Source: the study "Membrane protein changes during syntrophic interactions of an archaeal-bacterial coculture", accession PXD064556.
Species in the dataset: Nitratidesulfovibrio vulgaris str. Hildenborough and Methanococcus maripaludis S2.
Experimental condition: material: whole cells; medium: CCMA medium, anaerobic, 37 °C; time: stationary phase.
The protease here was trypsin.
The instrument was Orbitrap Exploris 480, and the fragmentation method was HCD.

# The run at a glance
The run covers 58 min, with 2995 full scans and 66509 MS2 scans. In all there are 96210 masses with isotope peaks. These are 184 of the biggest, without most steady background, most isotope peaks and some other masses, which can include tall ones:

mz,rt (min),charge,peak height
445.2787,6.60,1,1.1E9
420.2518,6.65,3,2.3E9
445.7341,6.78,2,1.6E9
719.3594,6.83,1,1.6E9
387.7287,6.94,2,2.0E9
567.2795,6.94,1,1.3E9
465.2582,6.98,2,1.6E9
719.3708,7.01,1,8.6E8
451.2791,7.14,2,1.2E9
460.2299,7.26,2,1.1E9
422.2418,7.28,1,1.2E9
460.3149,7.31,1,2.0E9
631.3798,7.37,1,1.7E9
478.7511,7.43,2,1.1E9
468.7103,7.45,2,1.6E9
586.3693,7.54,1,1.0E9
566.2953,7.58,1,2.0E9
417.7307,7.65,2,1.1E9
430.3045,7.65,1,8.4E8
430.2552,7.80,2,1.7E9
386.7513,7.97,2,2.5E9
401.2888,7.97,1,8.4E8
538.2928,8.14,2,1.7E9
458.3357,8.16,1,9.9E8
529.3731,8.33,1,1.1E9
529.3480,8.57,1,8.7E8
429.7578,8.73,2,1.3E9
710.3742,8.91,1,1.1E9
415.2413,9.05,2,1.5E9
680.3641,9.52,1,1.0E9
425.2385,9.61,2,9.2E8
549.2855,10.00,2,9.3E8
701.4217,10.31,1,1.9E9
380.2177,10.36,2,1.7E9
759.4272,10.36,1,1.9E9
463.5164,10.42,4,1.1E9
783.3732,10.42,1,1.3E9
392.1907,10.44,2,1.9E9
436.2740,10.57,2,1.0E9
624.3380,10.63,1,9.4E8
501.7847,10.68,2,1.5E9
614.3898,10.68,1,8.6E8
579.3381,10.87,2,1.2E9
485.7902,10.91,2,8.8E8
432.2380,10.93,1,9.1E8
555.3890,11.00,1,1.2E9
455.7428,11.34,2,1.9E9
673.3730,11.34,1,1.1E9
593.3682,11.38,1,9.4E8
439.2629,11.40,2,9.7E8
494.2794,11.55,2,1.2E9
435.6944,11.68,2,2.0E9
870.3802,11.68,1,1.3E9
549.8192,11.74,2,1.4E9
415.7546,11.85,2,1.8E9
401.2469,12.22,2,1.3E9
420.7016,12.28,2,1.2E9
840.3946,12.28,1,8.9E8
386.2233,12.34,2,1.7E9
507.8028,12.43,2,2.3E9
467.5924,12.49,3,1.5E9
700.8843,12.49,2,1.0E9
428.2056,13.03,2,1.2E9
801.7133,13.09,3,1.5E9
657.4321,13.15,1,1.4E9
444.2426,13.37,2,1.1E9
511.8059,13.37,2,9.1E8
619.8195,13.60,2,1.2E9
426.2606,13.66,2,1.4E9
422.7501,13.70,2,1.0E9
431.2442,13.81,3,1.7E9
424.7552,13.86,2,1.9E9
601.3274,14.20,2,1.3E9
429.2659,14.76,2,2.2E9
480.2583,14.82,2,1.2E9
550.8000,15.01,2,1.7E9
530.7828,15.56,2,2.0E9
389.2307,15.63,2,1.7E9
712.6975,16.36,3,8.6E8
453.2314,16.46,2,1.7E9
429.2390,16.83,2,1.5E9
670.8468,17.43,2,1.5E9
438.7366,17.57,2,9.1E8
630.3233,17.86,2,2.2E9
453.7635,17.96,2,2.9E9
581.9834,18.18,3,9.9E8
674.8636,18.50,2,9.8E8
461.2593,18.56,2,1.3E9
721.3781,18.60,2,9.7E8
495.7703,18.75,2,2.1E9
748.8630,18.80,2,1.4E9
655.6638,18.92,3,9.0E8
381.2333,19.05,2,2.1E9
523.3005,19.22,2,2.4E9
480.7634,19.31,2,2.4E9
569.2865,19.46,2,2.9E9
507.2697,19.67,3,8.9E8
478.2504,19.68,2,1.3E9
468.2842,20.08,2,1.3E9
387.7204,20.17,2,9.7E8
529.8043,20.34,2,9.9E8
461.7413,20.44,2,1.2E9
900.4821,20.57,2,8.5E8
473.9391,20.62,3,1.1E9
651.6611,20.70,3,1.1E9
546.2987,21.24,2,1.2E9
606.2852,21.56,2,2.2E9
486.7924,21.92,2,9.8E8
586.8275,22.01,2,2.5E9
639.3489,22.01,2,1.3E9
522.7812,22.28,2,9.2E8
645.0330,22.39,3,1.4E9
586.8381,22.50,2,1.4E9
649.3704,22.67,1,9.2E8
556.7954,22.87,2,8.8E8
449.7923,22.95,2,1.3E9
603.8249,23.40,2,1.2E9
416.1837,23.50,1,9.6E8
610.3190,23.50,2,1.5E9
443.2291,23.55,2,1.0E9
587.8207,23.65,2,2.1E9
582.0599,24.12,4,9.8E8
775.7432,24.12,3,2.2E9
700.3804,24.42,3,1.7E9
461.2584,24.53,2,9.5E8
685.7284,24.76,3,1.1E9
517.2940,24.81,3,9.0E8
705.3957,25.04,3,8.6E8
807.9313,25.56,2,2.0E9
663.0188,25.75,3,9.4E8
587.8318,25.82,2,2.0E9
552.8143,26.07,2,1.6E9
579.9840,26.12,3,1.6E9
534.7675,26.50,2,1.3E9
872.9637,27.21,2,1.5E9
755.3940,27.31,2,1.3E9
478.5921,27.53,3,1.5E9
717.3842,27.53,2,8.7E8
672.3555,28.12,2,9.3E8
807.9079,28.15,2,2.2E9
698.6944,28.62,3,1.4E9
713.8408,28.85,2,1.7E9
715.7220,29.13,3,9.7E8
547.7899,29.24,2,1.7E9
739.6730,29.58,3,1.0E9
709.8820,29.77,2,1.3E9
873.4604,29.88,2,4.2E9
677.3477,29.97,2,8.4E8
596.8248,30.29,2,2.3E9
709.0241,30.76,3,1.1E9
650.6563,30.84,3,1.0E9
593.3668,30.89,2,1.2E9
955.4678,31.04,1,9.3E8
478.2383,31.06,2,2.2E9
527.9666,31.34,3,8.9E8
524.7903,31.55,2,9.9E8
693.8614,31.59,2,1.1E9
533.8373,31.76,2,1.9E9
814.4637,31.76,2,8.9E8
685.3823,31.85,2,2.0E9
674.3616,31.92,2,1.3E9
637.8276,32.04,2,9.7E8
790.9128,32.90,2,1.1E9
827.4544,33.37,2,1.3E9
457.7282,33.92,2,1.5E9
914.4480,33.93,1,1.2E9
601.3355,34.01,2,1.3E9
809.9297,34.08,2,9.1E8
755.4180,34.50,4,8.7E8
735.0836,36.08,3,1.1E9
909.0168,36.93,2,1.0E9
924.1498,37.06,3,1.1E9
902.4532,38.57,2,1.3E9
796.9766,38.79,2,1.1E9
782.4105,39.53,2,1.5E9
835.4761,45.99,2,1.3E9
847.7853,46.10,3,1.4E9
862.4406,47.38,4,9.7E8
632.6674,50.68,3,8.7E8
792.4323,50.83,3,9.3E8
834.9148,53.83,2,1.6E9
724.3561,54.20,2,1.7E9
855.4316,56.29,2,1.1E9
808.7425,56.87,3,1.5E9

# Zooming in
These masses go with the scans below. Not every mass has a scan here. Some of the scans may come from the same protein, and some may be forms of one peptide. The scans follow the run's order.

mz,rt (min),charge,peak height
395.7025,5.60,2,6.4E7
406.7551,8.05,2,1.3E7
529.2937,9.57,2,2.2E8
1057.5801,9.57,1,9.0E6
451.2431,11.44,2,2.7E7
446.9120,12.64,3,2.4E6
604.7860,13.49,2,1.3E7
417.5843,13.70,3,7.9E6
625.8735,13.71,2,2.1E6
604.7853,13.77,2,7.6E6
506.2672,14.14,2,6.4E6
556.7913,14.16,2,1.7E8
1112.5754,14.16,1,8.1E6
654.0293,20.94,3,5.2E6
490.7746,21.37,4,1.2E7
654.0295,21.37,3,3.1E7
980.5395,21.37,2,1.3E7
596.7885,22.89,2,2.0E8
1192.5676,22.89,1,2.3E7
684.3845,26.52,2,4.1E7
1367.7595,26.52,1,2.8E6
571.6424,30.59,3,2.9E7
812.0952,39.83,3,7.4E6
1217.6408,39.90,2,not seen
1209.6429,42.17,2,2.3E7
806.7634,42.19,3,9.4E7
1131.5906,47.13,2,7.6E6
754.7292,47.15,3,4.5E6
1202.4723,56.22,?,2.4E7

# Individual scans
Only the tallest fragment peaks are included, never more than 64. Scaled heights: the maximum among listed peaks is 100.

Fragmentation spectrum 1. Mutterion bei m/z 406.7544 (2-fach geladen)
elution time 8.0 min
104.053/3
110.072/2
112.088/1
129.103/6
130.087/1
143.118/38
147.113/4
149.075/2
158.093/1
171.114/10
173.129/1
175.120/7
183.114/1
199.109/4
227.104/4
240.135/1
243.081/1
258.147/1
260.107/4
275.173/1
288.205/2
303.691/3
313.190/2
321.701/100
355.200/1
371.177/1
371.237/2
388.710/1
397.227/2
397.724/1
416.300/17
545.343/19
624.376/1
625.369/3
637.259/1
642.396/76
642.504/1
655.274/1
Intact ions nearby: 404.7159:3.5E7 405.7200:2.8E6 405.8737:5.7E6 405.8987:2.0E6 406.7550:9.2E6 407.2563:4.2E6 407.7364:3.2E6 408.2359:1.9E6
Possible peptides:
* AVPEKIR - 99%
Source protein: Phosphoenolpyruvate synthase (DVU_1833, Q72B07, Nitratidesulfovibrio vulgaris)
Fragment matches: {"imm(R-NH3)": 112.088, "a2": 143.118, "y1-NH3": 158.093, "b2": 171.114, "y1": 175.120, "internal-PE-CO": 199.109, "internal-PE": 227.104, "internal-EK-H2O": 240.135, "internal-EK": 258.147, "y2": 288.205, "y5-NH3(2+)": 313.190, "y5(2+)": 321.701, "internal-PEK": 355.200, "y6(2+)": 371.237, "y3": 416.300, "y4": 545.343, "y5-NH3": 625.369, "y5": 642.396}

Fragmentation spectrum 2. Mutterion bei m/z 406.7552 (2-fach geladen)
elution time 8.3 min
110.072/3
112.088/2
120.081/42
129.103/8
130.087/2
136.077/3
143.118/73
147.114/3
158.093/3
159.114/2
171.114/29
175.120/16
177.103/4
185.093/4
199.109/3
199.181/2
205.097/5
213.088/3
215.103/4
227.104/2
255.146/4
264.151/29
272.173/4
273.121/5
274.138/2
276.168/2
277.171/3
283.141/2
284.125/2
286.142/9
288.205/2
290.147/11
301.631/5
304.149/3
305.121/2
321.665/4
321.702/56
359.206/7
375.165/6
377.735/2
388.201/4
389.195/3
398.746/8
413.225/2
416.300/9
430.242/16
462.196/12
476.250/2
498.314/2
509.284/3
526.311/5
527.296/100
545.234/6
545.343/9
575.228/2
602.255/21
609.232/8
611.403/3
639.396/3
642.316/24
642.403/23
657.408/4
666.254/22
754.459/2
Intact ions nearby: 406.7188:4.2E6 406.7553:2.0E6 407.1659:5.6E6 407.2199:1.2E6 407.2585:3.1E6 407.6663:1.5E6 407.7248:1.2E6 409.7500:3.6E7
Same precursor as scan 1 and at about the same time. Shared peaks include that scan's b2, y1, y2, y3, y4 and y5(2+).
Possible peptides:
* AVPEKIR - 98%
Source protein: Phosphoenolpyruvate synthase (DVU_1833, Q72B07, Nitratidesulfovibrio vulgaris)
Fragment matches: {"imm(R-NH3)": 112.088, "a2": 143.118, "y1-NH3": 158.093, "b2": 171.114, "y1": 175.120, "y2": 288.205, "y5(2+)": 321.702, "y3": 416.300, "y4": 545.343}

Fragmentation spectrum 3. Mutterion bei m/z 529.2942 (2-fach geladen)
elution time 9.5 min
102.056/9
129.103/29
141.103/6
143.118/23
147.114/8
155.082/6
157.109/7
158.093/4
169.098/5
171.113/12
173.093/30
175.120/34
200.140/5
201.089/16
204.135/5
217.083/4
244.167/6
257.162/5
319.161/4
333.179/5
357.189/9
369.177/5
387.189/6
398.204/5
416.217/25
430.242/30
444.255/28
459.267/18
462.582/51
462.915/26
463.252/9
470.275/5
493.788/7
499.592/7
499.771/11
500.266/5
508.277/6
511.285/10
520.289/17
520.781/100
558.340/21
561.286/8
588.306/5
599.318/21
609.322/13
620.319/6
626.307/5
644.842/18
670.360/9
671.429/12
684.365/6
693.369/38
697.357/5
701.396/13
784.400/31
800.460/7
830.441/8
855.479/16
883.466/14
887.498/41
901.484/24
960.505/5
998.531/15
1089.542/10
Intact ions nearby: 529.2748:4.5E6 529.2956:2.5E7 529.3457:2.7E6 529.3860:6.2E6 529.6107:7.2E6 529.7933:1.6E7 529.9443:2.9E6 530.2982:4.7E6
Possible peptides:
* RAEIEANVR - 99%
Source protein: Phosphoenolpyruvate synthase (DVU_1833, Q72B07, Nitratidesulfovibrio vulgaris)
Fragment matches: {"imm(E)": 102.056, "y1-H2O": 157.109, "y1-NH3": 158.093, "y1": 175.120, "y2-NH3": 257.162, "b3": 357.189, "y4": 459.267, "b4": 470.275, "precursor-H2O(2+)": 520.289, "precursor-NH3(2+)": 520.781, "y5": 588.306, "b5": 599.318, "b6": 670.360, "y6-NH3": 684.365, "y6": 701.396, "b7": 784.400, "y7": 830.441, "b8": 883.466, "y8": 901.484}
Likely also present: AEPAKEEAAKVEADK, 3+, precursor 529.28. Ions: y1 147.114, b2 201.089, y3 333.179, b4 369.177, y5 561.286, y9 960.505, y10 1089.542

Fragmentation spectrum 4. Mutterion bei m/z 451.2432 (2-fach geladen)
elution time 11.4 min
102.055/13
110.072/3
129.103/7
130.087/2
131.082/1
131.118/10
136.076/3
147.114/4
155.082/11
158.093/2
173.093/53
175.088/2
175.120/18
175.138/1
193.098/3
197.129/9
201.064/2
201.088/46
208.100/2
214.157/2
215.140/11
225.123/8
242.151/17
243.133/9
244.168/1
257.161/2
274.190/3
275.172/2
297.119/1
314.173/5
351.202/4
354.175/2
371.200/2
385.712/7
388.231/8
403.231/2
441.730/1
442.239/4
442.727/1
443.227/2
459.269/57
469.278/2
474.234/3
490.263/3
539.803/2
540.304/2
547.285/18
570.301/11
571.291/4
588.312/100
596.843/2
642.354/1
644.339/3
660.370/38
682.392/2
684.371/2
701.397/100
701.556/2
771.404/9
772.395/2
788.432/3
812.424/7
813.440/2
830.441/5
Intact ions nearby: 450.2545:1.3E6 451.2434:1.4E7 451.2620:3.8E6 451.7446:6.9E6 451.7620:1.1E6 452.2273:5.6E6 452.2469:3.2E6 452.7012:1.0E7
Against scan 3, the neutral mass is about 156.10 Da lighter. Recurring here: scan 3's y1, y4, y5, y6 and y7. Moved by the same mass: that scan's b3 to 201.088 (b2 here), b4 to 314.173 (b3 here).
Possible peptides:
* AEIEANVR - 99%
Source protein: Phosphoenolpyruvate synthase (DVU_1833, Q72B07, Nitratidesulfovibrio vulgaris)
Fragment matches: {"imm(E)": 102.055, "y1-NH3": 158.093, "a2": 173.093, "y1": 175.120, "b2": 201.088, "internal-EI-CO": 215.140, "internal-EI-H2O": 225.123, "internal-EI": 243.133, "y2-NH3": 257.161, "y2": 274.190, "b3": 314.173, "y6(2+)": 351.202, "y3": 388.231, "precursor-H2O(2+)": 442.239, "precursor-NH3(2+)": 442.727, "y4": 459.269, "y5-H2O": 570.301, "y5-NH3": 571.291, "y5": 588.312, "y6-NH3": 684.371, "y6": 701.397, "y7-H2O": 812.424, "y7": 830.441}
Likely also present: LQIGSQGAK, 2+, precursor 451.26. Ions: y1 147.114, b2 242.151, y3 275.172, y4 403.231, y5 490.263, y6 547.285, y7 660.370, y8 788.432

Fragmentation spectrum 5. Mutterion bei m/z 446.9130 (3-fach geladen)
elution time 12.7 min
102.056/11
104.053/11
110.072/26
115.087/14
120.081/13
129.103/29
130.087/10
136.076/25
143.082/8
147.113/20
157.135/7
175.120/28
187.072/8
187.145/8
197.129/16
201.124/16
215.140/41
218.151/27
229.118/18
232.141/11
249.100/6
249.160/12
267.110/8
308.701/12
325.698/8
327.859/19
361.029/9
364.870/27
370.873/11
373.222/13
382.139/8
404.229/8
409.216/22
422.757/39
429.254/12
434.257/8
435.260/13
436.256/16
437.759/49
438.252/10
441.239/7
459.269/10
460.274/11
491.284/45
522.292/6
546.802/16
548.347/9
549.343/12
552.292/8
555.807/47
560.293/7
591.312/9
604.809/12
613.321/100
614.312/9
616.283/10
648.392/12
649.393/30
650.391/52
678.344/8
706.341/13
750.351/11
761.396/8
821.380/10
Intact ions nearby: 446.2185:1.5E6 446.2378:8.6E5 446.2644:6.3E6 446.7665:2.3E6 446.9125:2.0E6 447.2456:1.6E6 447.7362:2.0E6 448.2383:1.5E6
Possible peptides:
* LDEHVELATRR - 99%
Source protein: Phosphoenolpyruvate synthase (DVU_1833, Q72B07, Nitratidesulfovibrio vulgaris)
Fragment matches: {"imm(E)": 102.056, "imm(H)": 110.072, "y1": 175.120, "a2": 201.124, "b2": 229.118, "y5(2+)": 308.701, "y8(3+)": 327.859, "y9(3+)": 370.873, "y6(2+)": 373.222, "internal-DEH": 382.139, "y10(3+)": 409.216, "y7(2+)": 422.757, "precursor-NH3(3+)": 441.239, "y8(2+)": 491.284, "y9-H2O(2+)": 546.802, "y9(2+)": 555.807, "y10-NH3(2+)": 604.809, "y10(2+)": 613.321}

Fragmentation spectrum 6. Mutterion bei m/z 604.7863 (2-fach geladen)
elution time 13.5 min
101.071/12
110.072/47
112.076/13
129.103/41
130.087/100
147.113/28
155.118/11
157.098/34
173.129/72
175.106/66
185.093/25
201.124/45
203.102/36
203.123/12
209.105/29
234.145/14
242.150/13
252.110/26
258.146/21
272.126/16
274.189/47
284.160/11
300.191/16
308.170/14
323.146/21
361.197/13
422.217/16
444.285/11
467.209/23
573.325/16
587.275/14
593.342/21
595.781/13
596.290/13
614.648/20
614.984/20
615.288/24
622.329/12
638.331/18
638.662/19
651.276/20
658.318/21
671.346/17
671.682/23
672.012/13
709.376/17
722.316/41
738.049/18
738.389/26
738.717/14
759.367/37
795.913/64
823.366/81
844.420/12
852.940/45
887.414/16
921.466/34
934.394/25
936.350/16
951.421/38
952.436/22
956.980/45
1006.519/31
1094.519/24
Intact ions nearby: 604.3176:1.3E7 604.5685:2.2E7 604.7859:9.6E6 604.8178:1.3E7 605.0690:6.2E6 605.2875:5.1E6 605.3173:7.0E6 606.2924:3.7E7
Possible peptides:
* SGLQTAM[Oxidation]DDVR - 99%
Source protein: Phosphoenolpyruvate synthase (DVU_1833, Q72B07, Nitratidesulfovibrio vulgaris)
Fragment matches: {"imm(Q)": 101.071, "b3": 258.146, "y2": 274.189, "y8-H2O(2+)": 467.209, "precursor-H2O(2+)": 595.781, "y5": 651.276, "y6-CH4SO": 658.318, "y6": 722.316, "y7-CH4SO": 759.367, "y7": 823.366, "y8-NH3": 934.394, "y8": 951.421}

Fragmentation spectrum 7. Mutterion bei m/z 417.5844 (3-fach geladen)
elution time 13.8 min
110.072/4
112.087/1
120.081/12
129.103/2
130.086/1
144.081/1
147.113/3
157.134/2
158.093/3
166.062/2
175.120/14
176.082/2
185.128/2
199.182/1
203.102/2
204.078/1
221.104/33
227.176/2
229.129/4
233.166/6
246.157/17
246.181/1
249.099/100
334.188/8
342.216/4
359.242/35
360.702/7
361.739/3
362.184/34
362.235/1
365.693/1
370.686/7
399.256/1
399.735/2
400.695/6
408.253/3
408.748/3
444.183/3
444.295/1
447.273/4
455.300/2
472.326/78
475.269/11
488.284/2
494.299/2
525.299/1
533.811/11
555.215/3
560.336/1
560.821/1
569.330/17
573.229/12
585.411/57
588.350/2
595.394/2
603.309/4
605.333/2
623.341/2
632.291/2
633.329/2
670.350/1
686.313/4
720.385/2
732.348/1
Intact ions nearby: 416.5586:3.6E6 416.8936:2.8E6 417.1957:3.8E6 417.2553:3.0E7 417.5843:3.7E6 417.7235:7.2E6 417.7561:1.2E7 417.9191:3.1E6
Possible peptides:
* ALITRHAELAR - 85%
Fragment matches: {"imm(H)": 110.072, "imm(R-NH3)": 112.087, "a2": 157.134, "y1-NH3": 158.093, "y1": 175.120, "b2": 185.128, "y2-NH3": 229.129, "y2": 246.157, "y3-NH3": 342.216, "y3": 359.242, "b4": 399.256, "y4": 488.284, "y9-NH3(2+)": 525.299, "y9(2+)": 533.811}

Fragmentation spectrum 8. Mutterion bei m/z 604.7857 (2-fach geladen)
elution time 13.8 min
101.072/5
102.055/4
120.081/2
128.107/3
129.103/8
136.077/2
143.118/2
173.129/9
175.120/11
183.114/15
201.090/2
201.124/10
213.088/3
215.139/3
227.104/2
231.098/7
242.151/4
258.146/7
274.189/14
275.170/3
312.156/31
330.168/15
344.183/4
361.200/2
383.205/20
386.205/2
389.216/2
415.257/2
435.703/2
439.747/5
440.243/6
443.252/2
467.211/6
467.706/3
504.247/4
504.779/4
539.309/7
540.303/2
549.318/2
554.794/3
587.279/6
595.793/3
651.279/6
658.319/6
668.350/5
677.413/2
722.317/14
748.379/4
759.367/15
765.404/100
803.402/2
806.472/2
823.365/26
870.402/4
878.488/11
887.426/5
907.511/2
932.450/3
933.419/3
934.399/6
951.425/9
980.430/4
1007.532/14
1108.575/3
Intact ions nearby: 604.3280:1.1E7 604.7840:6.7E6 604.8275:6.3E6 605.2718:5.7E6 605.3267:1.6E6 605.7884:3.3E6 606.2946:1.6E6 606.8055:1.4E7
Same precursor as scan 6 and at about the same time. Recurring here: scan 6's b3, y2, y5, y6, y7 and y8.
Possible peptides:
* SGLQTAM[Oxidation]DDVR - 99%
Source protein: Phosphoenolpyruvate synthase (DVU_1833, Q72B07, Nitratidesulfovibrio vulgaris)
Fragment matches: {"imm(Q)": 101.072, "y1": 175.120, "b3": 258.146, "y2": 274.189, "b4": 386.205, "y3": 389.216, "y8-H2O(2+)": 467.211, "y8-NH3(2+)": 467.706, "y4": 504.247, "y5-CH4SO": 587.279, "y5": 651.279, "y6-CH4SO": 658.319, "y6": 722.317, "y7-CH4SO": 759.367, "y7": 823.365, "y8-CH4SO": 887.426, "y8-H2O": 933.419, "y8-NH3": 934.399, "y8": 951.425}
Likely also present: VTELPEVQHR, 2+, precursor 604.33. Ions: b2 201.124, b3 330.168, b4 443.252, y4 539.309, b5 540.303, y5 668.350, y6 765.404, y7 878.488, y8 1007.532, y9 1108.575

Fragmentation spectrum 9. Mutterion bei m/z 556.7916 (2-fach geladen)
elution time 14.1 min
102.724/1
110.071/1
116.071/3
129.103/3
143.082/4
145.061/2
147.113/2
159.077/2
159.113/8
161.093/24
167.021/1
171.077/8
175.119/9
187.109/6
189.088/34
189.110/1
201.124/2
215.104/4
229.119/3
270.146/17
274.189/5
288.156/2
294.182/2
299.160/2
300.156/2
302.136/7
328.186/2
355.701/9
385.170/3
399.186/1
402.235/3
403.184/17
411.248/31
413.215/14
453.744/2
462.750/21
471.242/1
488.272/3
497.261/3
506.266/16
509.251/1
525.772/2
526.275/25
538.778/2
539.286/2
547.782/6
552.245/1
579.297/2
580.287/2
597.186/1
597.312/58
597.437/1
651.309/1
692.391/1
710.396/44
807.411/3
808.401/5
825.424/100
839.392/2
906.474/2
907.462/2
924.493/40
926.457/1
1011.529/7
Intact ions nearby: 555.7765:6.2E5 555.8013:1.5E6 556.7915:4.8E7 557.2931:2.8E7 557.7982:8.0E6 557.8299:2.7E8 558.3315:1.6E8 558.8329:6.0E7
Possible peptides:
* TSVDLADHVR - 99%
Source protein: Phosphoenolpyruvate synthase (DVU_1833, Q72B07, Nitratidesulfovibrio vulgaris)
Fragment matches: {"imm(H)": 110.071, "internal-SV-CO": 159.113, "a2": 161.093, "b2-H2O": 171.077, "y1": 175.119, "internal-SV": 187.109, "b2": 189.088, "internal-DL-CO": 201.124, "internal-VD": 215.104, "internal-DL": 229.119, "b3-H2O": 270.146, "y2": 274.189, "b3": 288.156, "y5(2+)": 299.160, "internal-DLA": 300.156, "internal-SVD": 302.136, "internal-VDL": 328.186, "y6(2+)": 355.701, "b4-H2O": 385.170, "b4": 403.184, "y3": 411.248, "y7(2+)": 413.215, "y8-H2O(2+)": 453.744, "y8(2+)": 462.750, "y9-H2O(2+)": 497.261, "y9(2+)": 506.266, "y4-NH3": 509.251, "y4": 526.275, "precursor-H2O(2+)": 547.782, "y5-H2O": 579.297, "y5-NH3": 580.287, "y5": 597.312, "y6-H2O": 692.391, "y6": 710.396, "y7-H2O": 807.411, "y7-NH3": 808.401, "y7": 825.424, "b8": 839.392, "y8-H2O": 906.474, "y8-NH3": 907.462, "y8": 924.493, "y9": 1011.529}

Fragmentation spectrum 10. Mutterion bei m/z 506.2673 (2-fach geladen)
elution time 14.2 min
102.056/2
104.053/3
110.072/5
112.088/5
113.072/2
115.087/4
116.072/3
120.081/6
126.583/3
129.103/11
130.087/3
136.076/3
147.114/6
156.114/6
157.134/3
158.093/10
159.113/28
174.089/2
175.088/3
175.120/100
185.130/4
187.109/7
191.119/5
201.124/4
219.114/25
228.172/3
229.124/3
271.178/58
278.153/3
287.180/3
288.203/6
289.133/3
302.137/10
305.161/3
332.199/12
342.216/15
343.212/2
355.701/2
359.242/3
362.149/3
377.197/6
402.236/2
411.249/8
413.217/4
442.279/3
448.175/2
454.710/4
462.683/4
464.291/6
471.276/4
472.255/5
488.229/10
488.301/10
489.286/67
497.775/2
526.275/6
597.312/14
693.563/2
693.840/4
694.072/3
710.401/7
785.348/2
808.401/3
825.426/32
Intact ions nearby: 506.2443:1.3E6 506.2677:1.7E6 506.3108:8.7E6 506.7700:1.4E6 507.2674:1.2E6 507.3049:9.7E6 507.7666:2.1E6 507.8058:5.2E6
Relative to scan 9, this peptide measures about 101.05 Da lighter. The two peak together, so the shorter may have broken off the longer in the ion source. Recurring here: that scan's y1, y3, y4, y5, y6, y6(2+), y7 and y7(2+). Moved by the same mass: that scan's b3 to 187.109 (b2 here), b4 to 302.137 (b3 here).
Possible peptides:
* SVDLADHVR - 99%
Source protein: Phosphoenolpyruvate synthase (DVU_1833, Q72B07, Nitratidesulfovibrio vulgaris)
Fragment matches: {"imm(H)": 110.072, "imm(R-NH3)": 112.088, "y1-NH3": 158.093, "a2": 159.113, "y1": 175.120, "b2": 187.109, "b3": 302.137, "y6(2+)": 355.701, "y3": 411.249, "y7(2+)": 413.217, "y4": 526.275, "y5": 597.312, "y6": 710.401, "y7-NH3": 808.401, "y7": 825.426}

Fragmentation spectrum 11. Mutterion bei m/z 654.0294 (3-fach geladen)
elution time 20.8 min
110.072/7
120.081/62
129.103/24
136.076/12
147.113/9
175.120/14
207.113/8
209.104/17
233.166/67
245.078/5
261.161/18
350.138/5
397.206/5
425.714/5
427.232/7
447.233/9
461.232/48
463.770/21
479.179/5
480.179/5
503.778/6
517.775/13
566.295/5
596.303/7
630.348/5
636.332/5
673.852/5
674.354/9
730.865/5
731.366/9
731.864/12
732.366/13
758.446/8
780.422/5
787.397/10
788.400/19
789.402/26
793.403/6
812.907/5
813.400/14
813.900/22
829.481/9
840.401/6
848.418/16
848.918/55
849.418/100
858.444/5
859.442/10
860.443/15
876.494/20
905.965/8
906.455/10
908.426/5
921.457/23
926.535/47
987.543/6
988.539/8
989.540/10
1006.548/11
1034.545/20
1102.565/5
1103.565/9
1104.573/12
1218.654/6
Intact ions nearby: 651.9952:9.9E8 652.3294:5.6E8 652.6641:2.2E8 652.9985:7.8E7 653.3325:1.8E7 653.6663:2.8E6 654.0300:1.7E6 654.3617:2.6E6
Possible peptides:
* AHVERAEQIPAVQEALAK - 90%
Source protein: Phosphoenolpyruvate synthase (DVU_1833, Q72B07, Nitratidesulfovibrio vulgaris)
Fragment matches: {"imm(H)": 110.072, "y1-H2O": 129.103, "y1": 147.113, "b2": 209.104, "b7(2+)": 397.206, "b8(2+)": 461.232, "y9(2+)": 463.770, "b9(2+)": 517.775, "b10(2+)": 566.295, "internal-PAVQEA": 596.303, "y17(3+)": 630.348, "y7": 758.446, "b7": 793.403, "y8": 829.481, "y16(2+)": 876.494, "b8": 921.457, "y9": 926.535, "a9": 1006.548, "b9": 1034.545}

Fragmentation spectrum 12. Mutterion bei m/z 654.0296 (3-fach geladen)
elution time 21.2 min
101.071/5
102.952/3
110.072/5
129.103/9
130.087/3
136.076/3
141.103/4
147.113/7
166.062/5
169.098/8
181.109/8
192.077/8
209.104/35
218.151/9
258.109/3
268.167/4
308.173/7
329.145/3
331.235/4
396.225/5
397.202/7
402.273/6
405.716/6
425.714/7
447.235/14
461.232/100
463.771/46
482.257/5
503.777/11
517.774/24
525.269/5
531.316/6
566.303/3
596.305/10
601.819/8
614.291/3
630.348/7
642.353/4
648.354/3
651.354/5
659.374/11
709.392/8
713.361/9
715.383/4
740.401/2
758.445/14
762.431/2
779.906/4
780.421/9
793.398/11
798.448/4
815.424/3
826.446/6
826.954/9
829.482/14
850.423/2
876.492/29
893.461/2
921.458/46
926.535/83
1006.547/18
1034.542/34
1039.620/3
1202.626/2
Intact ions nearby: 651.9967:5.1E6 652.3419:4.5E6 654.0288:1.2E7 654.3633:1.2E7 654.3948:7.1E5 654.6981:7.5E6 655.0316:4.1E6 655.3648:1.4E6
Same precursor as scan 11 and at about the same time. Recurring here: scan 11's b10(2+), y1, y7, y8, y9, y9(2+), y16(2+) and y17(3+).
Possible peptides:
* AHVERAEQIPAVQEALAK - 99%
Source protein: Phosphoenolpyruvate synthase (DVU_1833, Q72B07, Nitratidesulfovibrio vulgaris)
Fragment matches: {"imm(Q)": 101.071, "imm(H)": 110.072, "y1-H2O": 129.103, "y1-NH3": 130.087, "internal-PA-CO": 141.103, "y1": 147.113, "internal-PA": 169.098, "a2": 181.109, "b2": 209.104, "y2": 218.151, "internal-EQ": 258.109, "internal-PAV": 268.167, "b3": 308.173, "internal-AEQ": 329.145, "y3": 331.235, "internal-PAVQ": 396.225, "b7(2+)": 397.202, "y4": 402.273, "b8(2+)": 461.232, "y9(2+)": 463.771, "b9(2+)": 517.774, "internal-PAVQE": 525.269, "y5": 531.316, "b10(2+)": 566.303, "internal-PAVQEA": 596.305, "b11(2+)": 601.819, "y17(3+)": 630.348, "y6-NH3": 642.353, "precursor-NH3(3+)": 648.354, "b12(2+)": 651.354, "y6": 659.374, "b13(2+)": 715.383, "y7": 758.445, "y14(2+)": 762.431, "b14(2+)": 779.906, "b7": 793.398, "b15(2+)": 815.424, "y15(2+)": 826.954, "y8": 829.482, "y16(2+)": 876.492, "a8": 893.461, "b8": 921.458, "y9": 926.535, "a9": 1006.547, "b9": 1034.542, "y10": 1039.620, "b11": 1202.626}

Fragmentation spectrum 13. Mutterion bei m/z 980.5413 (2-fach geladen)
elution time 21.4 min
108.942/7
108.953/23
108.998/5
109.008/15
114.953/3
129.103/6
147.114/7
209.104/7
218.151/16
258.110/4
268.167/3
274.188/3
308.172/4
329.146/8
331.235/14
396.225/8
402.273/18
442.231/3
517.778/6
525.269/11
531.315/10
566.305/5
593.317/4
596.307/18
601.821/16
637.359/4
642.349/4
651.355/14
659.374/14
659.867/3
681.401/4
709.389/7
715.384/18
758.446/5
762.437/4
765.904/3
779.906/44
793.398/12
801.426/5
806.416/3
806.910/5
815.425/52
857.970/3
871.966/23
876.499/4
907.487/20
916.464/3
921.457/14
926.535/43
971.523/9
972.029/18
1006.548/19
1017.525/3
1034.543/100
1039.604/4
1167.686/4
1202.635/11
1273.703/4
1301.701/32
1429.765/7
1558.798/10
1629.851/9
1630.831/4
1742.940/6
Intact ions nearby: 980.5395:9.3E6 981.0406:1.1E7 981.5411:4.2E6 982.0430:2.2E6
The same neutral mass as scan 12, at another charge and at about the same time. Shared peaks include scan 12's y3, y4, y5, y6, y7, y9, y14(2+) and y16(2+).
Possible peptides:
* AHVERAEQIPAVQEALAK - 99%
Source protein: Phosphoenolpyruvate synthase (DVU_1833, Q72B07, Nitratidesulfovibrio vulgaris)
Fragment matches: {"y1-H2O": 129.103, "y1": 147.114, "b2": 209.104, "y2": 218.151, "internal-EQ": 258.110, "internal-PAV": 268.167, "b3": 308.172, "internal-AEQ": 329.146, "y3": 331.235, "internal-PAVQ": 396.225, "y4": 402.273, "internal-AEQI": 442.231, "b9(2+)": 517.778, "internal-PAVQE": 525.269, "y5": 531.315, "b10(2+)": 566.305, "b5": 593.317, "internal-PAVQEA": 596.307, "b11(2+)": 601.821, "y6-NH3": 642.349, "b12(2+)": 651.355, "y6": 659.374, "b13(2+)": 715.384, "y7": 758.446, "y14(2+)": 762.437, "b14(2+)": 779.906, "b7": 793.398, "b15-H2O(2+)": 806.416, "b15-NH3(2+)": 806.910, "b15(2+)": 815.425, "b16(2+)": 871.966, "y16(2+)": 876.499, "b17(2+)": 907.487, "b8": 921.457, "y9": 926.535, "precursor-H2O(2+)": 971.523, "precursor-NH3(2+)": 972.029, "a9": 1006.548, "b9-NH3": 1017.525, "b9": 1034.543, "y11": 1167.686, "b11": 1202.635, "a12": 1273.703, "b12": 1301.701, "b13": 1429.765, "b14": 1558.798, "b15": 1629.851, "b16": 1742.940}

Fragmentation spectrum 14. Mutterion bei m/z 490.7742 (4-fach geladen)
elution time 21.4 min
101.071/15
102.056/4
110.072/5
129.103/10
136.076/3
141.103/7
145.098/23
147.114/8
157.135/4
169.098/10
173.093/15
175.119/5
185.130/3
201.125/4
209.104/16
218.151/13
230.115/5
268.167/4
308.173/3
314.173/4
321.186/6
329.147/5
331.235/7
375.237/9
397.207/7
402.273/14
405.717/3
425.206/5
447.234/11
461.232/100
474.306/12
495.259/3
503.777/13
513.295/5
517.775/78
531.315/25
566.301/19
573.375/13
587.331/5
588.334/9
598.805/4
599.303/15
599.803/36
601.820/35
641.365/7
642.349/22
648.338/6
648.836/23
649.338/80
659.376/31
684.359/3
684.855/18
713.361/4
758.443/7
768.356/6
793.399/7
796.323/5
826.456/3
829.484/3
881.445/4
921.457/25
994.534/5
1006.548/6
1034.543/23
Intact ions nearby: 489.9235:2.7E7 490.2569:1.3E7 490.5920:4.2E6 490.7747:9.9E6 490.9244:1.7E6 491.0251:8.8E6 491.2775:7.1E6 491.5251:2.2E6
The same neutral mass as scan 13, at another charge and at about the same time. Recurring here: scan 13's b11(2+), y1, y2, y3, y4, y5, y6 and y7.
Possible peptides:
* AHVERAEQIPAVQEALAK - 99%
Source protein: Phosphoenolpyruvate synthase (DVU_1833, Q72B07, Nitratidesulfovibrio vulgaris)
Fragment matches: {"imm(Q)": 101.071, "imm(E)": 102.056, "imm(H)": 110.072, "y1-H2O": 129.103, "internal-PA-CO": 141.103, "y1": 147.114, "internal-AL-CO": 157.135, "internal-PA": 169.098, "internal-AL": 185.130, "y2-NH3": 201.125, "b2": 209.104, "y2": 218.151, "internal-PAV": 268.167, "b3": 308.173, "internal-EAL": 314.173, "y6-H2O(2+)": 321.186, "internal-AEQ": 329.147, "y3": 331.235, "b7(2+)": 397.207, "y4": 402.273, "b8(2+)": 461.232, "b9(2+)": 517.775, "y5": 531.315, "b10(2+)": 566.301, "b11(2+)": 601.820, "y6-H2O": 641.365, "y6-NH3": 642.349, "y6": 659.376, "y7": 758.443, "b7": 793.399, "y8": 829.484, "b8": 921.457, "a9": 1006.548, "b9": 1034.543}

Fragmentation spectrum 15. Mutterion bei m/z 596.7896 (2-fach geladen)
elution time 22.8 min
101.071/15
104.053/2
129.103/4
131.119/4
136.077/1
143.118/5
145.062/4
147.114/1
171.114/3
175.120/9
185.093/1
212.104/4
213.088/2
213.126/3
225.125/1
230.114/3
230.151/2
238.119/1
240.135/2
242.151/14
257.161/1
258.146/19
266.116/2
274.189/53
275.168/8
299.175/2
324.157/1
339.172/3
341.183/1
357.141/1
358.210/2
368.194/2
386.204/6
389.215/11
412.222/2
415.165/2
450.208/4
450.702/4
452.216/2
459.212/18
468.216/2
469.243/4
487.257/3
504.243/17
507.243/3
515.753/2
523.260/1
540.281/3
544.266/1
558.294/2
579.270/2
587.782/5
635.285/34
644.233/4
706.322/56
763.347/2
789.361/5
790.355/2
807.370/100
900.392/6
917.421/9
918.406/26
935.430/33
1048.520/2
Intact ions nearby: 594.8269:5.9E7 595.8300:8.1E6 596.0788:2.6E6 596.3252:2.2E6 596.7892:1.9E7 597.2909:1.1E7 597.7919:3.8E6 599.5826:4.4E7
Compared with scan 8, the neutral mass is about 15.99 Da lighter. The peaks in common include that scan's b3, b4, y1, y2, y3 and y4. Shifted by that mass: that scan's y5 to 635.285, y6 to 706.322, y7 to 807.370, y8 to 935.430.
Possible peptides:
* SGLQTAMDDVR - 99%
Source protein: Phosphoenolpyruvate synthase (DVU_1833, Q72B07, Nitratidesulfovibrio vulgaris)
Fragment matches: {"imm(Q)": 101.071, "imm(M)": 104.053, "internal-GL-CO": 143.118, "b2": 145.062, "internal-GL": 171.114, "y1": 175.120, "internal-QT-H2O": 212.104, "internal-QT": 230.114, "a3": 230.151, "b3-H2O": 240.135, "internal-LQ": 242.151, "y2-NH3": 257.161, "b3": 258.146, "y2": 274.189, "internal-GLQ": 299.175, "a4": 358.210, "b4-H2O": 368.194, "b4": 386.204, "y3": 389.215, "y8-H2O(2+)": 459.212, "y8(2+)": 468.216, "b5-H2O": 469.243, "b5": 487.257, "y4": 504.243, "y9-H2O(2+)": 515.753, "b6-H2O": 540.281, "y10-H2O(2+)": 544.266, "b6": 558.294, "precursor-H2O(2+)": 587.782, "y5": 635.285, "y6": 706.322, "y7-H2O": 789.361, "y7": 807.370, "y8-H2O": 917.421, "y8-NH3": 918.406, "y8": 935.430, "y9": 1048.520}

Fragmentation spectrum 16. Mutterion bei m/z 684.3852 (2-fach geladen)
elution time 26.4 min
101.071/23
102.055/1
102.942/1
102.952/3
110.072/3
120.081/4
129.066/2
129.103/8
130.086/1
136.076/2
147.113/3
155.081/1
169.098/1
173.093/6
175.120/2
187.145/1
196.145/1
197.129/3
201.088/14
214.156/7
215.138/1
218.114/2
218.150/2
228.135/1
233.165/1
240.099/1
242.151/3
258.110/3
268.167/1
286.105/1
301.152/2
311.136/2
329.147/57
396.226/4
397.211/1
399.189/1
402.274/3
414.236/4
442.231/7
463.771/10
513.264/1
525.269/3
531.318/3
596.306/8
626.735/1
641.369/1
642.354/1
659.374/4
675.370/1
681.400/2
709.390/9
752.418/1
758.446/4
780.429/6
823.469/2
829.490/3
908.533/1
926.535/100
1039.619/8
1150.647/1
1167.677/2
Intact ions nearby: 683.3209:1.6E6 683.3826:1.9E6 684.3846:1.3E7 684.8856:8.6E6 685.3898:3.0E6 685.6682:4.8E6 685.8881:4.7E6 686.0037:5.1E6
Compared with scan 11, the neutral mass is about 592.31 Da lighter. The peaks in common include scan 11's y1, y7, y9 and y9(2+). Shifted by that mass: that scan's b7 to 201.088 (b2 here), b8 to 329.147 (b3 here), b9 to 442.231 (b4 here).
Possible peptides:
* AEQIPAVQEALAK - 99%
Source protein: Phosphoenolpyruvate synthase (DVU_1833, Q72B07, Nitratidesulfovibrio vulgaris)
Fragment matches: {"imm(Q)": 101.071, "imm(E)": 102.055, "y1-H2O": 129.103, "y1-NH3": 130.086, "y1": 147.113, "internal-PA": 169.098, "a2": 173.093, "b2": 201.088, "internal-QI-CO": 214.156, "y2": 218.150, "internal-VQ": 228.135, "internal-EQ-H2O": 240.099, "internal-QI": 242.151, "internal-EQ": 258.110, "internal-PAV": 268.167, "a3": 301.152, "b3-H2O": 311.136, "b3": 329.147, "internal-PAVQ": 396.226, "y4": 402.274, "a4": 414.236, "b4": 442.231, "y9(2+)": 463.771, "internal-PAVQE": 525.269, "y5": 531.318, "internal-PAVQEA": 596.306, "y6-H2O": 641.369, "y6-NH3": 642.354, "y6": 659.374, "a7": 681.400, "b7": 709.390, "y7": 758.446, "y9": 926.535, "y10": 1039.619, "y11-NH3": 1150.647, "y11": 1167.677}

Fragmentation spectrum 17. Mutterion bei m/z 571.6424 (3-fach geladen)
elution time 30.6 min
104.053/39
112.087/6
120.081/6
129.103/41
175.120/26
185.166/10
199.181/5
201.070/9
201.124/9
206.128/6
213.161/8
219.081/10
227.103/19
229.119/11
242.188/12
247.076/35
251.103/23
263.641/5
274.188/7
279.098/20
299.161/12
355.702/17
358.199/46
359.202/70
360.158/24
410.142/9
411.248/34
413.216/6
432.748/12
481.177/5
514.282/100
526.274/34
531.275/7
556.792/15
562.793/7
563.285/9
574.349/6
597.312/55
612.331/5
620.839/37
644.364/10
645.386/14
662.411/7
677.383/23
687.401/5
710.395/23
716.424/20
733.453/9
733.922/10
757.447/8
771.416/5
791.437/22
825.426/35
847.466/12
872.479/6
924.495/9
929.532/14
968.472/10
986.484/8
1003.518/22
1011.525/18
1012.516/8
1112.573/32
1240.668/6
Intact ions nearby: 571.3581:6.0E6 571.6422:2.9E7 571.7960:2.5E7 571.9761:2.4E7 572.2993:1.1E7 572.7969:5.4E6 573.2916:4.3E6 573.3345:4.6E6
Relative to scan 9, this peptide measures about 600.34 Da heavier. Shared peaks include scan 9's y5, y5(2+), y6, y6(2+), y7, y7(2+), y8 and y9. Shifted by that mass: that scan's b4 to 1003.518 (b9 here).
Possible peptides:
* MDILKTSVDLADHVR - 99%
Source protein: Phosphoenolpyruvate synthase (DVU_1833, Q72B07, Nitratidesulfovibrio vulgaris)
Fragment matches: {"imm(M)": 104.053, "imm(R-NH3)": 112.087, "y1": 175.120, "internal-DI-CO": 201.124, "y3(2+)": 206.128, "a2": 219.081, "internal-DI": 229.119, "internal-LK": 242.188, "b2": 247.076, "y4(2+)": 263.641, "y2": 274.188, "y5(2+)": 299.161, "y6(2+)": 355.702, "b3": 360.158, "y3": 411.248, "y7(2+)": 413.216, "y4": 526.274, "y10(2+)": 556.792, "y5": 597.312, "y11-NH3(2+)": 612.331, "y11(2+)": 620.839, "y12(2+)": 677.383, "y6": 710.395, "y13(2+)": 733.922, "b7-H2O": 771.416, "y14(2+)": 791.437, "y7": 825.426, "y8": 924.495, "b9-NH3": 986.484, "b9": 1003.518, "y9": 1011.525, "y10": 1112.573, "y11": 1240.668}
Likely also present: DYMAALFRR, 2+, precursor 571.80. Ions: b2 279.098, b3 410.142, b4 481.177, y5 662.411, y6 733.453, b8 968.472

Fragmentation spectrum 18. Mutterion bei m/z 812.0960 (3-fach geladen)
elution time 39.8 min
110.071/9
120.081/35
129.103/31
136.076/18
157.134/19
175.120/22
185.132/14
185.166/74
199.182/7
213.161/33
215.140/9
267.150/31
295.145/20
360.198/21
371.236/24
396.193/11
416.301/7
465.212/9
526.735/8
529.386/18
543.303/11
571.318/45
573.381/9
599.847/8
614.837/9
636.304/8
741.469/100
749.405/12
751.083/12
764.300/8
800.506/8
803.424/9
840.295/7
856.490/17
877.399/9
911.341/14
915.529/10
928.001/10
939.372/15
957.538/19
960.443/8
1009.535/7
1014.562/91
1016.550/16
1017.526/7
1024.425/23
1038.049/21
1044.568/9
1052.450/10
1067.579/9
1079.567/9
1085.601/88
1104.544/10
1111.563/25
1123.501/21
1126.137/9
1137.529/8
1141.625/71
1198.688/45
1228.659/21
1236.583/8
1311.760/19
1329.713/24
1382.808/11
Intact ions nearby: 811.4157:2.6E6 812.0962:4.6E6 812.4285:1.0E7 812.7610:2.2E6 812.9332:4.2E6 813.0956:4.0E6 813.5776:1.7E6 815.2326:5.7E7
Possible peptides:
* VIM[Oxidation]GYDDELALLAGTDPDILKR - 99%
Source protein: Phosphoenolpyruvate synthase (DVU_1833, Q72B07, Nitratidesulfovibrio vulgaris)
Fragment matches: {"imm(Y)": 136.076, "y1": 175.120, "a2": 185.166, "b2": 213.161, "b3": 360.198, "y6(2+)": 371.236, "y3": 416.301, "y4": 529.386, "y10(2+)": 543.303, "y11(2+)": 599.847, "y6": 741.469, "y7": 856.490, "y17(2+)": 928.001, "b8": 939.372, "y8": 957.538, "y18(2+)": 1009.535, "y9": 1014.562, "y19(2+)": 1038.049, "y10-H2O": 1067.579, "y20-CH4SO(2+)": 1079.567, "y10": 1085.601, "y20(2+)": 1111.563, "b10": 1123.501, "y11": 1198.688, "b11": 1236.583, "y12": 1311.760, "y13": 1382.808}
Likely also present: FFTSPEDQVTALLR, 2+, precursor 812.43. Ions: b2 295.145, b3 396.193, y7 800.506, y8 915.529, y9 1044.568, y10 1141.625, y11 1228.659, y12 1329.713

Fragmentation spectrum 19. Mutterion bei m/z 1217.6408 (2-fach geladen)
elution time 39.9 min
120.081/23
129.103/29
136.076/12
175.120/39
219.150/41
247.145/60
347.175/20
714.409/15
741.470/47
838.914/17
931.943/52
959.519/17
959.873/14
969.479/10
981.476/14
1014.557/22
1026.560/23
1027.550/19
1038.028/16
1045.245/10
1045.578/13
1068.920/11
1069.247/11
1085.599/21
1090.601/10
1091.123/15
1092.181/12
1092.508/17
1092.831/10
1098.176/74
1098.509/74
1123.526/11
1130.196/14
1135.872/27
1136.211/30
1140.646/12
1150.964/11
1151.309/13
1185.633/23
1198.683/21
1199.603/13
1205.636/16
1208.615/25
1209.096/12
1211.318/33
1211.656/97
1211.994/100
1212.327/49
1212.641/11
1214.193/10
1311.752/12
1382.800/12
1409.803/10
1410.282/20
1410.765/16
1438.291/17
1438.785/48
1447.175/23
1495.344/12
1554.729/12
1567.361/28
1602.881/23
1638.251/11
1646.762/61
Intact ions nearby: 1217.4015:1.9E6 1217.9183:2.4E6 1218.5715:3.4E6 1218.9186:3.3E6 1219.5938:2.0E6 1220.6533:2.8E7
Same neutral mass as scan 18, in a different charge state and at about the same time. Recurring here: scan 18's y1, y6, y9, y10, y11, y12, y13 and y19(2+).
Possible peptides:
* VIM[Oxidation]GYDDELALLAGTDPDILKR - 90%
Source protein: Phosphoenolpyruvate synthase (DVU_1833, Q72B07, Nitratidesulfovibrio vulgaris)
Fragment matches: {"imm(Y)": 136.076, "y1": 175.120, "y6": 741.470, "y9": 1014.557, "y19(2+)": 1038.028, "y10": 1085.599, "precursor-CH4SO(2+)": 1185.633, "y11": 1198.683, "precursor-H2O(2+)": 1208.615, "y12": 1311.752, "y13": 1382.800}

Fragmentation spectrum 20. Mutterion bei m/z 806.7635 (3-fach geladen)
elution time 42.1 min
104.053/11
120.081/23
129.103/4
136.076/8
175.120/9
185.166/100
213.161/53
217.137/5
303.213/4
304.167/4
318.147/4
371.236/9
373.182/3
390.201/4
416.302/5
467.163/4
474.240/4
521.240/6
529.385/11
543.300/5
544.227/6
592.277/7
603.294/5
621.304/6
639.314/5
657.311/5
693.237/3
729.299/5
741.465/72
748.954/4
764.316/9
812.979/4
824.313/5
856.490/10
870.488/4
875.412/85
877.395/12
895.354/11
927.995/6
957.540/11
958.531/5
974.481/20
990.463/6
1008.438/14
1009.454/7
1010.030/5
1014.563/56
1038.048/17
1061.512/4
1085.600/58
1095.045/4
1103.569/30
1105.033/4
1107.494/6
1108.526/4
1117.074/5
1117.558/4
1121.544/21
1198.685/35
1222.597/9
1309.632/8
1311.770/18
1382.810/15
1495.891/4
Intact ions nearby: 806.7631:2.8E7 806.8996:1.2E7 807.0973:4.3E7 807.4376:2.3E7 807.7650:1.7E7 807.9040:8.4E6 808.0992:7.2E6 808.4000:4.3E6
Compared with scan 18, the neutral mass is about 16.00 Da lighter. Shared peaks include scan 18's y9, y10, y10(2+), y11, y12, y13, y17(2+) and y19(2+). Moved by the same mass, divided by the ion's charge: scan 18's b10 to 1107.494, y20(2+) to 1103.569.
Possible peptides:
* VIMGYDDELALLAGTDPDILKR - 99%
Source protein: Phosphoenolpyruvate synthase (DVU_1833, Q72B07, Nitratidesulfovibrio vulgaris)
Fragment matches: {"imm(M)": 104.053, "imm(Y)": 136.076, "y1": 175.120, "a2": 185.166, "b2": 213.161, "y2": 303.213, "y6(2+)": 371.236, "y3": 416.302, "internal-MGYD": 467.163, "y4": 529.385, "y10(2+)": 543.300, "y6": 741.465, "y15(2+)": 812.979, "y7": 856.490, "y16(2+)": 870.488, "y17(2+)": 927.995, "y8": 957.540, "y9": 1014.563, "y19(2+)": 1038.048, "y10": 1085.600, "y20-NH3(2+)": 1095.045, "y20(2+)": 1103.569, "b10": 1107.494, "y11": 1198.685, "y12": 1311.770, "y13": 1382.810, "y14": 1495.891}
Likely also present: VGFSTFVPWAMQDK, 2+, precursor 806.90. Ions: b3 304.167, y3 390.201, y4 521.240, y5 592.277, b6 639.314, y7 875.412, y8 974.481, y9 1121.544, y10 1222.597, y11 1309.632

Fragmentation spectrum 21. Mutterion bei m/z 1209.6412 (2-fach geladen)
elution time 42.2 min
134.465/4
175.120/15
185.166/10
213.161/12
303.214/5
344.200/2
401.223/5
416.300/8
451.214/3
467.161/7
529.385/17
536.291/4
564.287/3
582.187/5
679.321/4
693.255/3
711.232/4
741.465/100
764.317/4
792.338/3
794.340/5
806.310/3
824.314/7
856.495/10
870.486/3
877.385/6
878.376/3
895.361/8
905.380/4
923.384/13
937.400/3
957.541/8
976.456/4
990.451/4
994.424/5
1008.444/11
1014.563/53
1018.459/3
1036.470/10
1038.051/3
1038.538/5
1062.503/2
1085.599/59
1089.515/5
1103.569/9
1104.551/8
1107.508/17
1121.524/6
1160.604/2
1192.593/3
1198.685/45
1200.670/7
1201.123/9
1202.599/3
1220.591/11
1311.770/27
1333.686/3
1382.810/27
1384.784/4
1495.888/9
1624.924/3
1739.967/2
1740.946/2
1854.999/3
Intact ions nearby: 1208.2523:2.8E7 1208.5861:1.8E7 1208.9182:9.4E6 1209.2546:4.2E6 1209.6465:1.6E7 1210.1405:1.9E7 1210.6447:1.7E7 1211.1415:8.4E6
The same neutral mass as scan 20, in a different charge state and at about the same time. Shared peaks include that scan's y10, y11, y12, y13, y14, y16(2+), y19(2+) and y20(2+).
Possible peptides:
* VIMGYDDELALLAGTDPDILKR - 99%
Source protein: Phosphoenolpyruvate synthase (DVU_1833, Q72B07, Nitratidesulfovibrio vulgaris)
Fragment matches: {"y1": 175.120, "a2": 185.166, "b2": 213.161, "y2": 303.214, "b3": 344.200, "b4": 401.223, "y3": 416.300, "internal-MGYD": 467.161, "y4": 529.385, "a5": 536.291, "b5": 564.287, "b6": 679.321, "y6": 741.465, "b7": 794.340, "y7": 856.495, "y16(2+)": 870.486, "b8-H2O": 905.380, "b8": 923.384, "y8": 957.541, "y9": 1014.563, "b9-H2O": 1018.459, "b9": 1036.470, "y19(2+)": 1038.051, "y10": 1085.599, "y20(2+)": 1103.569, "b10": 1107.508, "a11": 1192.593, "y11": 1198.685, "precursor-NH3(2+)": 1201.123, "b11": 1220.591, "y12": 1311.770, "b12": 1333.686, "y13": 1382.810, "y14": 1495.888, "y15": 1624.924, "y16": 1739.967, "y17": 1854.999}

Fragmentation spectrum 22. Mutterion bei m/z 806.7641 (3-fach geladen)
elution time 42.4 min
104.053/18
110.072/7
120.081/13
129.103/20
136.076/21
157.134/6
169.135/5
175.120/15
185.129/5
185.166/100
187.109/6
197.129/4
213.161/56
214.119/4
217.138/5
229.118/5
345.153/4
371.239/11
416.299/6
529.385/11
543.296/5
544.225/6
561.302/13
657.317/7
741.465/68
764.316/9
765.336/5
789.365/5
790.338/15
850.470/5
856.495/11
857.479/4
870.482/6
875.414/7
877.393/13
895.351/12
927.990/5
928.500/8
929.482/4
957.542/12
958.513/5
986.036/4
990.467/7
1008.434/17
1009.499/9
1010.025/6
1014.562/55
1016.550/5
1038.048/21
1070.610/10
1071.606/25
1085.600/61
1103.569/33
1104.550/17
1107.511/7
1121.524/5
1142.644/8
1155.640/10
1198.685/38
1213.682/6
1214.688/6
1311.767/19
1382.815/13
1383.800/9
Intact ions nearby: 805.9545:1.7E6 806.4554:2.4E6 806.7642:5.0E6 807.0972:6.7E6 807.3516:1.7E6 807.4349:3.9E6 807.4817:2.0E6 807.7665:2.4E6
Same precursor as scan 20 and at about the same time. Shared peaks include scan 20's y10, y11, y12, y13, y16(2+), y17(2+), y19(2+) and y20(2+).
Possible peptides:
* VIMGYDDELALLAGTDPDILKR - 99%
Source protein: Phosphoenolpyruvate synthase (DVU_1833, Q72B07, Nitratidesulfovibrio vulgaris)
Fragment matches: {"imm(M)": 104.053, "imm(Y)": 136.076, "internal-LA-CO": 157.134, "y1": 175.120, "internal-LA": 185.129, "a2": 185.166, "b2": 213.161, "internal-DI": 229.118, "y6(2+)": 371.239, "y3": 416.299, "y4": 529.385, "y6": 741.465, "y7": 856.495, "y16(2+)": 870.482, "y17(2+)": 927.990, "y8": 957.542, "y9": 1014.562, "y19(2+)": 1038.048, "y10": 1085.600, "y20(2+)": 1103.569, "b10": 1107.511, "y11": 1198.685, "y12": 1311.767, "y13": 1382.815}

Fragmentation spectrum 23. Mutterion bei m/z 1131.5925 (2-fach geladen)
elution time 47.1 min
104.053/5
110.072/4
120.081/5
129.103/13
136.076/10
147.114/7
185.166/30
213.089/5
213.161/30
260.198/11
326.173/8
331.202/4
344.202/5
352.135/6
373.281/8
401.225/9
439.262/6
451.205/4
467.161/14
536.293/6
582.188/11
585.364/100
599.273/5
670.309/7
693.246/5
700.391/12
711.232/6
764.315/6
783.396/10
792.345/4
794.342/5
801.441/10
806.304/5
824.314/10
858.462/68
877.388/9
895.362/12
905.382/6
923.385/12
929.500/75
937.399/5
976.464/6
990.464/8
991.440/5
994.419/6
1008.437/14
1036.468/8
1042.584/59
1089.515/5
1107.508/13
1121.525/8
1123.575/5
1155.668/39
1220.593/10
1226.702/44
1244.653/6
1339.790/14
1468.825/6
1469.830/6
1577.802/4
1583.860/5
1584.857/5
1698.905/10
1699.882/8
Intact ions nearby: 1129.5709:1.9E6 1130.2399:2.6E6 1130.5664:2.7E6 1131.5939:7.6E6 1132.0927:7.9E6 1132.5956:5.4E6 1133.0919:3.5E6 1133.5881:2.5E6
Relative to scan 21, this peptide measures about 156.10 Da lighter. Shared peaks include that scan's b2, b3, b4, b7, b8, b9, b10 and b11. Shifted by that mass: scan 21's y2 to 147.114 (y1 here), y3 to 260.198 (y2 here), y4 to 373.281 (y3 here), y6 to 585.364 (y5 here), y7 to 700.391 (y6 here).
Possible peptides:
* VIMGYDDELALLAGTDPDILK - 99%
Source protein: Phosphoenolpyruvate synthase (DVU_1833, Q72B07, Nitratidesulfovibrio vulgaris)
Fragment matches: {"imm(M)": 104.053, "y1-H2O": 129.103, "imm(Y)": 136.076, "y1": 147.114, "a2": 185.166, "internal-DP": 213.089, "b2": 213.161, "y2": 260.198, "internal-PDI": 326.173, "b3": 344.202, "internal-MGY": 352.135, "y3": 373.281, "b4": 401.225, "internal-MGYD": 467.161, "y5": 585.364, "y6": 700.391, "b7": 794.342, "y7": 801.441, "y8": 858.462, "b8-H2O": 905.382, "b8": 923.385, "y9": 929.500, "b9": 1036.468, "y10": 1042.584, "b10": 1107.508, "y11": 1155.668, "b11": 1220.593, "y12": 1226.702, "y13": 1339.790, "y14": 1468.825, "y14 M+1": 1469.830, "y15": 1583.860, "y15 M+1": 1584.857}

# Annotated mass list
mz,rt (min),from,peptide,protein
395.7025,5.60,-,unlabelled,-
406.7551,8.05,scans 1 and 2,AVPEKIR,Phosphoenolpyruvate synthase (Q72B07)
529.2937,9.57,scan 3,RAEIEANVR,Phosphoenolpyruvate synthase (Q72B07)
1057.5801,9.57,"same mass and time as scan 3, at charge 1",RAEIEANVR,Phosphoenolpyruvate synthase (Q72B07)
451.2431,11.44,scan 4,AEIEANVR,Phosphoenolpyruvate synthase (Q72B07)
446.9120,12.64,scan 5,LDEHVELATRR,Phosphoenolpyruvate synthase (Q72B07)
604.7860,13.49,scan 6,SGLQTAM[Oxidation]DDVR,Phosphoenolpyruvate synthase (Q72B07)
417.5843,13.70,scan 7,ALITRHAELAR,-
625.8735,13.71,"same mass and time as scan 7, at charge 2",ALITRHAELAR,-
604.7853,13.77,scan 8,SGLQTAM[Oxidation]DDVR,Phosphoenolpyruvate synthase (Q72B07)
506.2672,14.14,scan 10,SVDLADHVR,Phosphoenolpyruvate synthase (Q72B07)
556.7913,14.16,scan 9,TSVDLADHVR,Phosphoenolpyruvate synthase (Q72B07)
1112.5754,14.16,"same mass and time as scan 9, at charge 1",TSVDLADHVR,Phosphoenolpyruvate synthase (Q72B07)
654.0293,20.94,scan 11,AHVERAEQIPAVQEALAK,Phosphoenolpyruvate synthase (Q72B07)
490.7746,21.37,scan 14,AHVERAEQIPAVQEALAK,Phosphoenolpyruvate synthase (Q72B07)
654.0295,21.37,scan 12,AHVERAEQIPAVQEALAK,Phosphoenolpyruvate synthase (Q72B07)
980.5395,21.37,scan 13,AHVERAEQIPAVQEALAK,Phosphoenolpyruvate synthase (Q72B07)
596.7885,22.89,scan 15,SGLQTAMDDVR,Phosphoenolpyruvate synthase (Q72B07)
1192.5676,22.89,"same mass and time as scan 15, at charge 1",SGLQTAMDDVR,Phosphoenolpyruvate synthase (Q72B07)
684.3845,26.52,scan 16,AEQIPAVQEALAK,Phosphoenolpyruvate synthase (Q72B07)
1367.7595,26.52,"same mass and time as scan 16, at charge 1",AEQIPAVQEALAK,Phosphoenolpyruvate synthase (Q72B07)
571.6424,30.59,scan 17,MDILKTSVDLADHVR,Phosphoenolpyruvate synthase (Q72B07)
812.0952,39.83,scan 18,VIM[Oxidation]GYDDELALLAGTDPDILKR,Phosphoenolpyruvate synthase (Q72B07)
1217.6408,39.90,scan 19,VIM[Oxidation]GYDDELALLAGTDPDILKR,Phosphoenolpyruvate synthase (Q72B07)
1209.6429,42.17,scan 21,VIMGYDDELALLAGTDPDILKR,Phosphoenolpyruvate synthase (Q72B07)
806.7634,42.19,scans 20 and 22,VIMGYDDELALLAGTDPDILKR,Phosphoenolpyruvate synthase (Q72B07)
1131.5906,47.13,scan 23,VIMGYDDELALLAGTDPDILK,Phosphoenolpyruvate synthase (Q72B07)
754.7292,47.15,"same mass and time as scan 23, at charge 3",VIMGYDDELALLAGTDPDILK,Phosphoenolpyruvate synthase (Q72B07)
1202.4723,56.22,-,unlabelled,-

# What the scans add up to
- Scans 1, 2, 3, 4, 5, 6, 8, 9, 10, 11, 12, 13, 14, 15, 16, 17, 18, 19, 20, 21, 22 and 23: 12 peptides of Phosphoenolpyruvate synthase (DVU_1833, Q72B07, Nitratidesulfovibrio vulgaris). These scans cover residues 720-794 and 806-823 of its 1191 residues.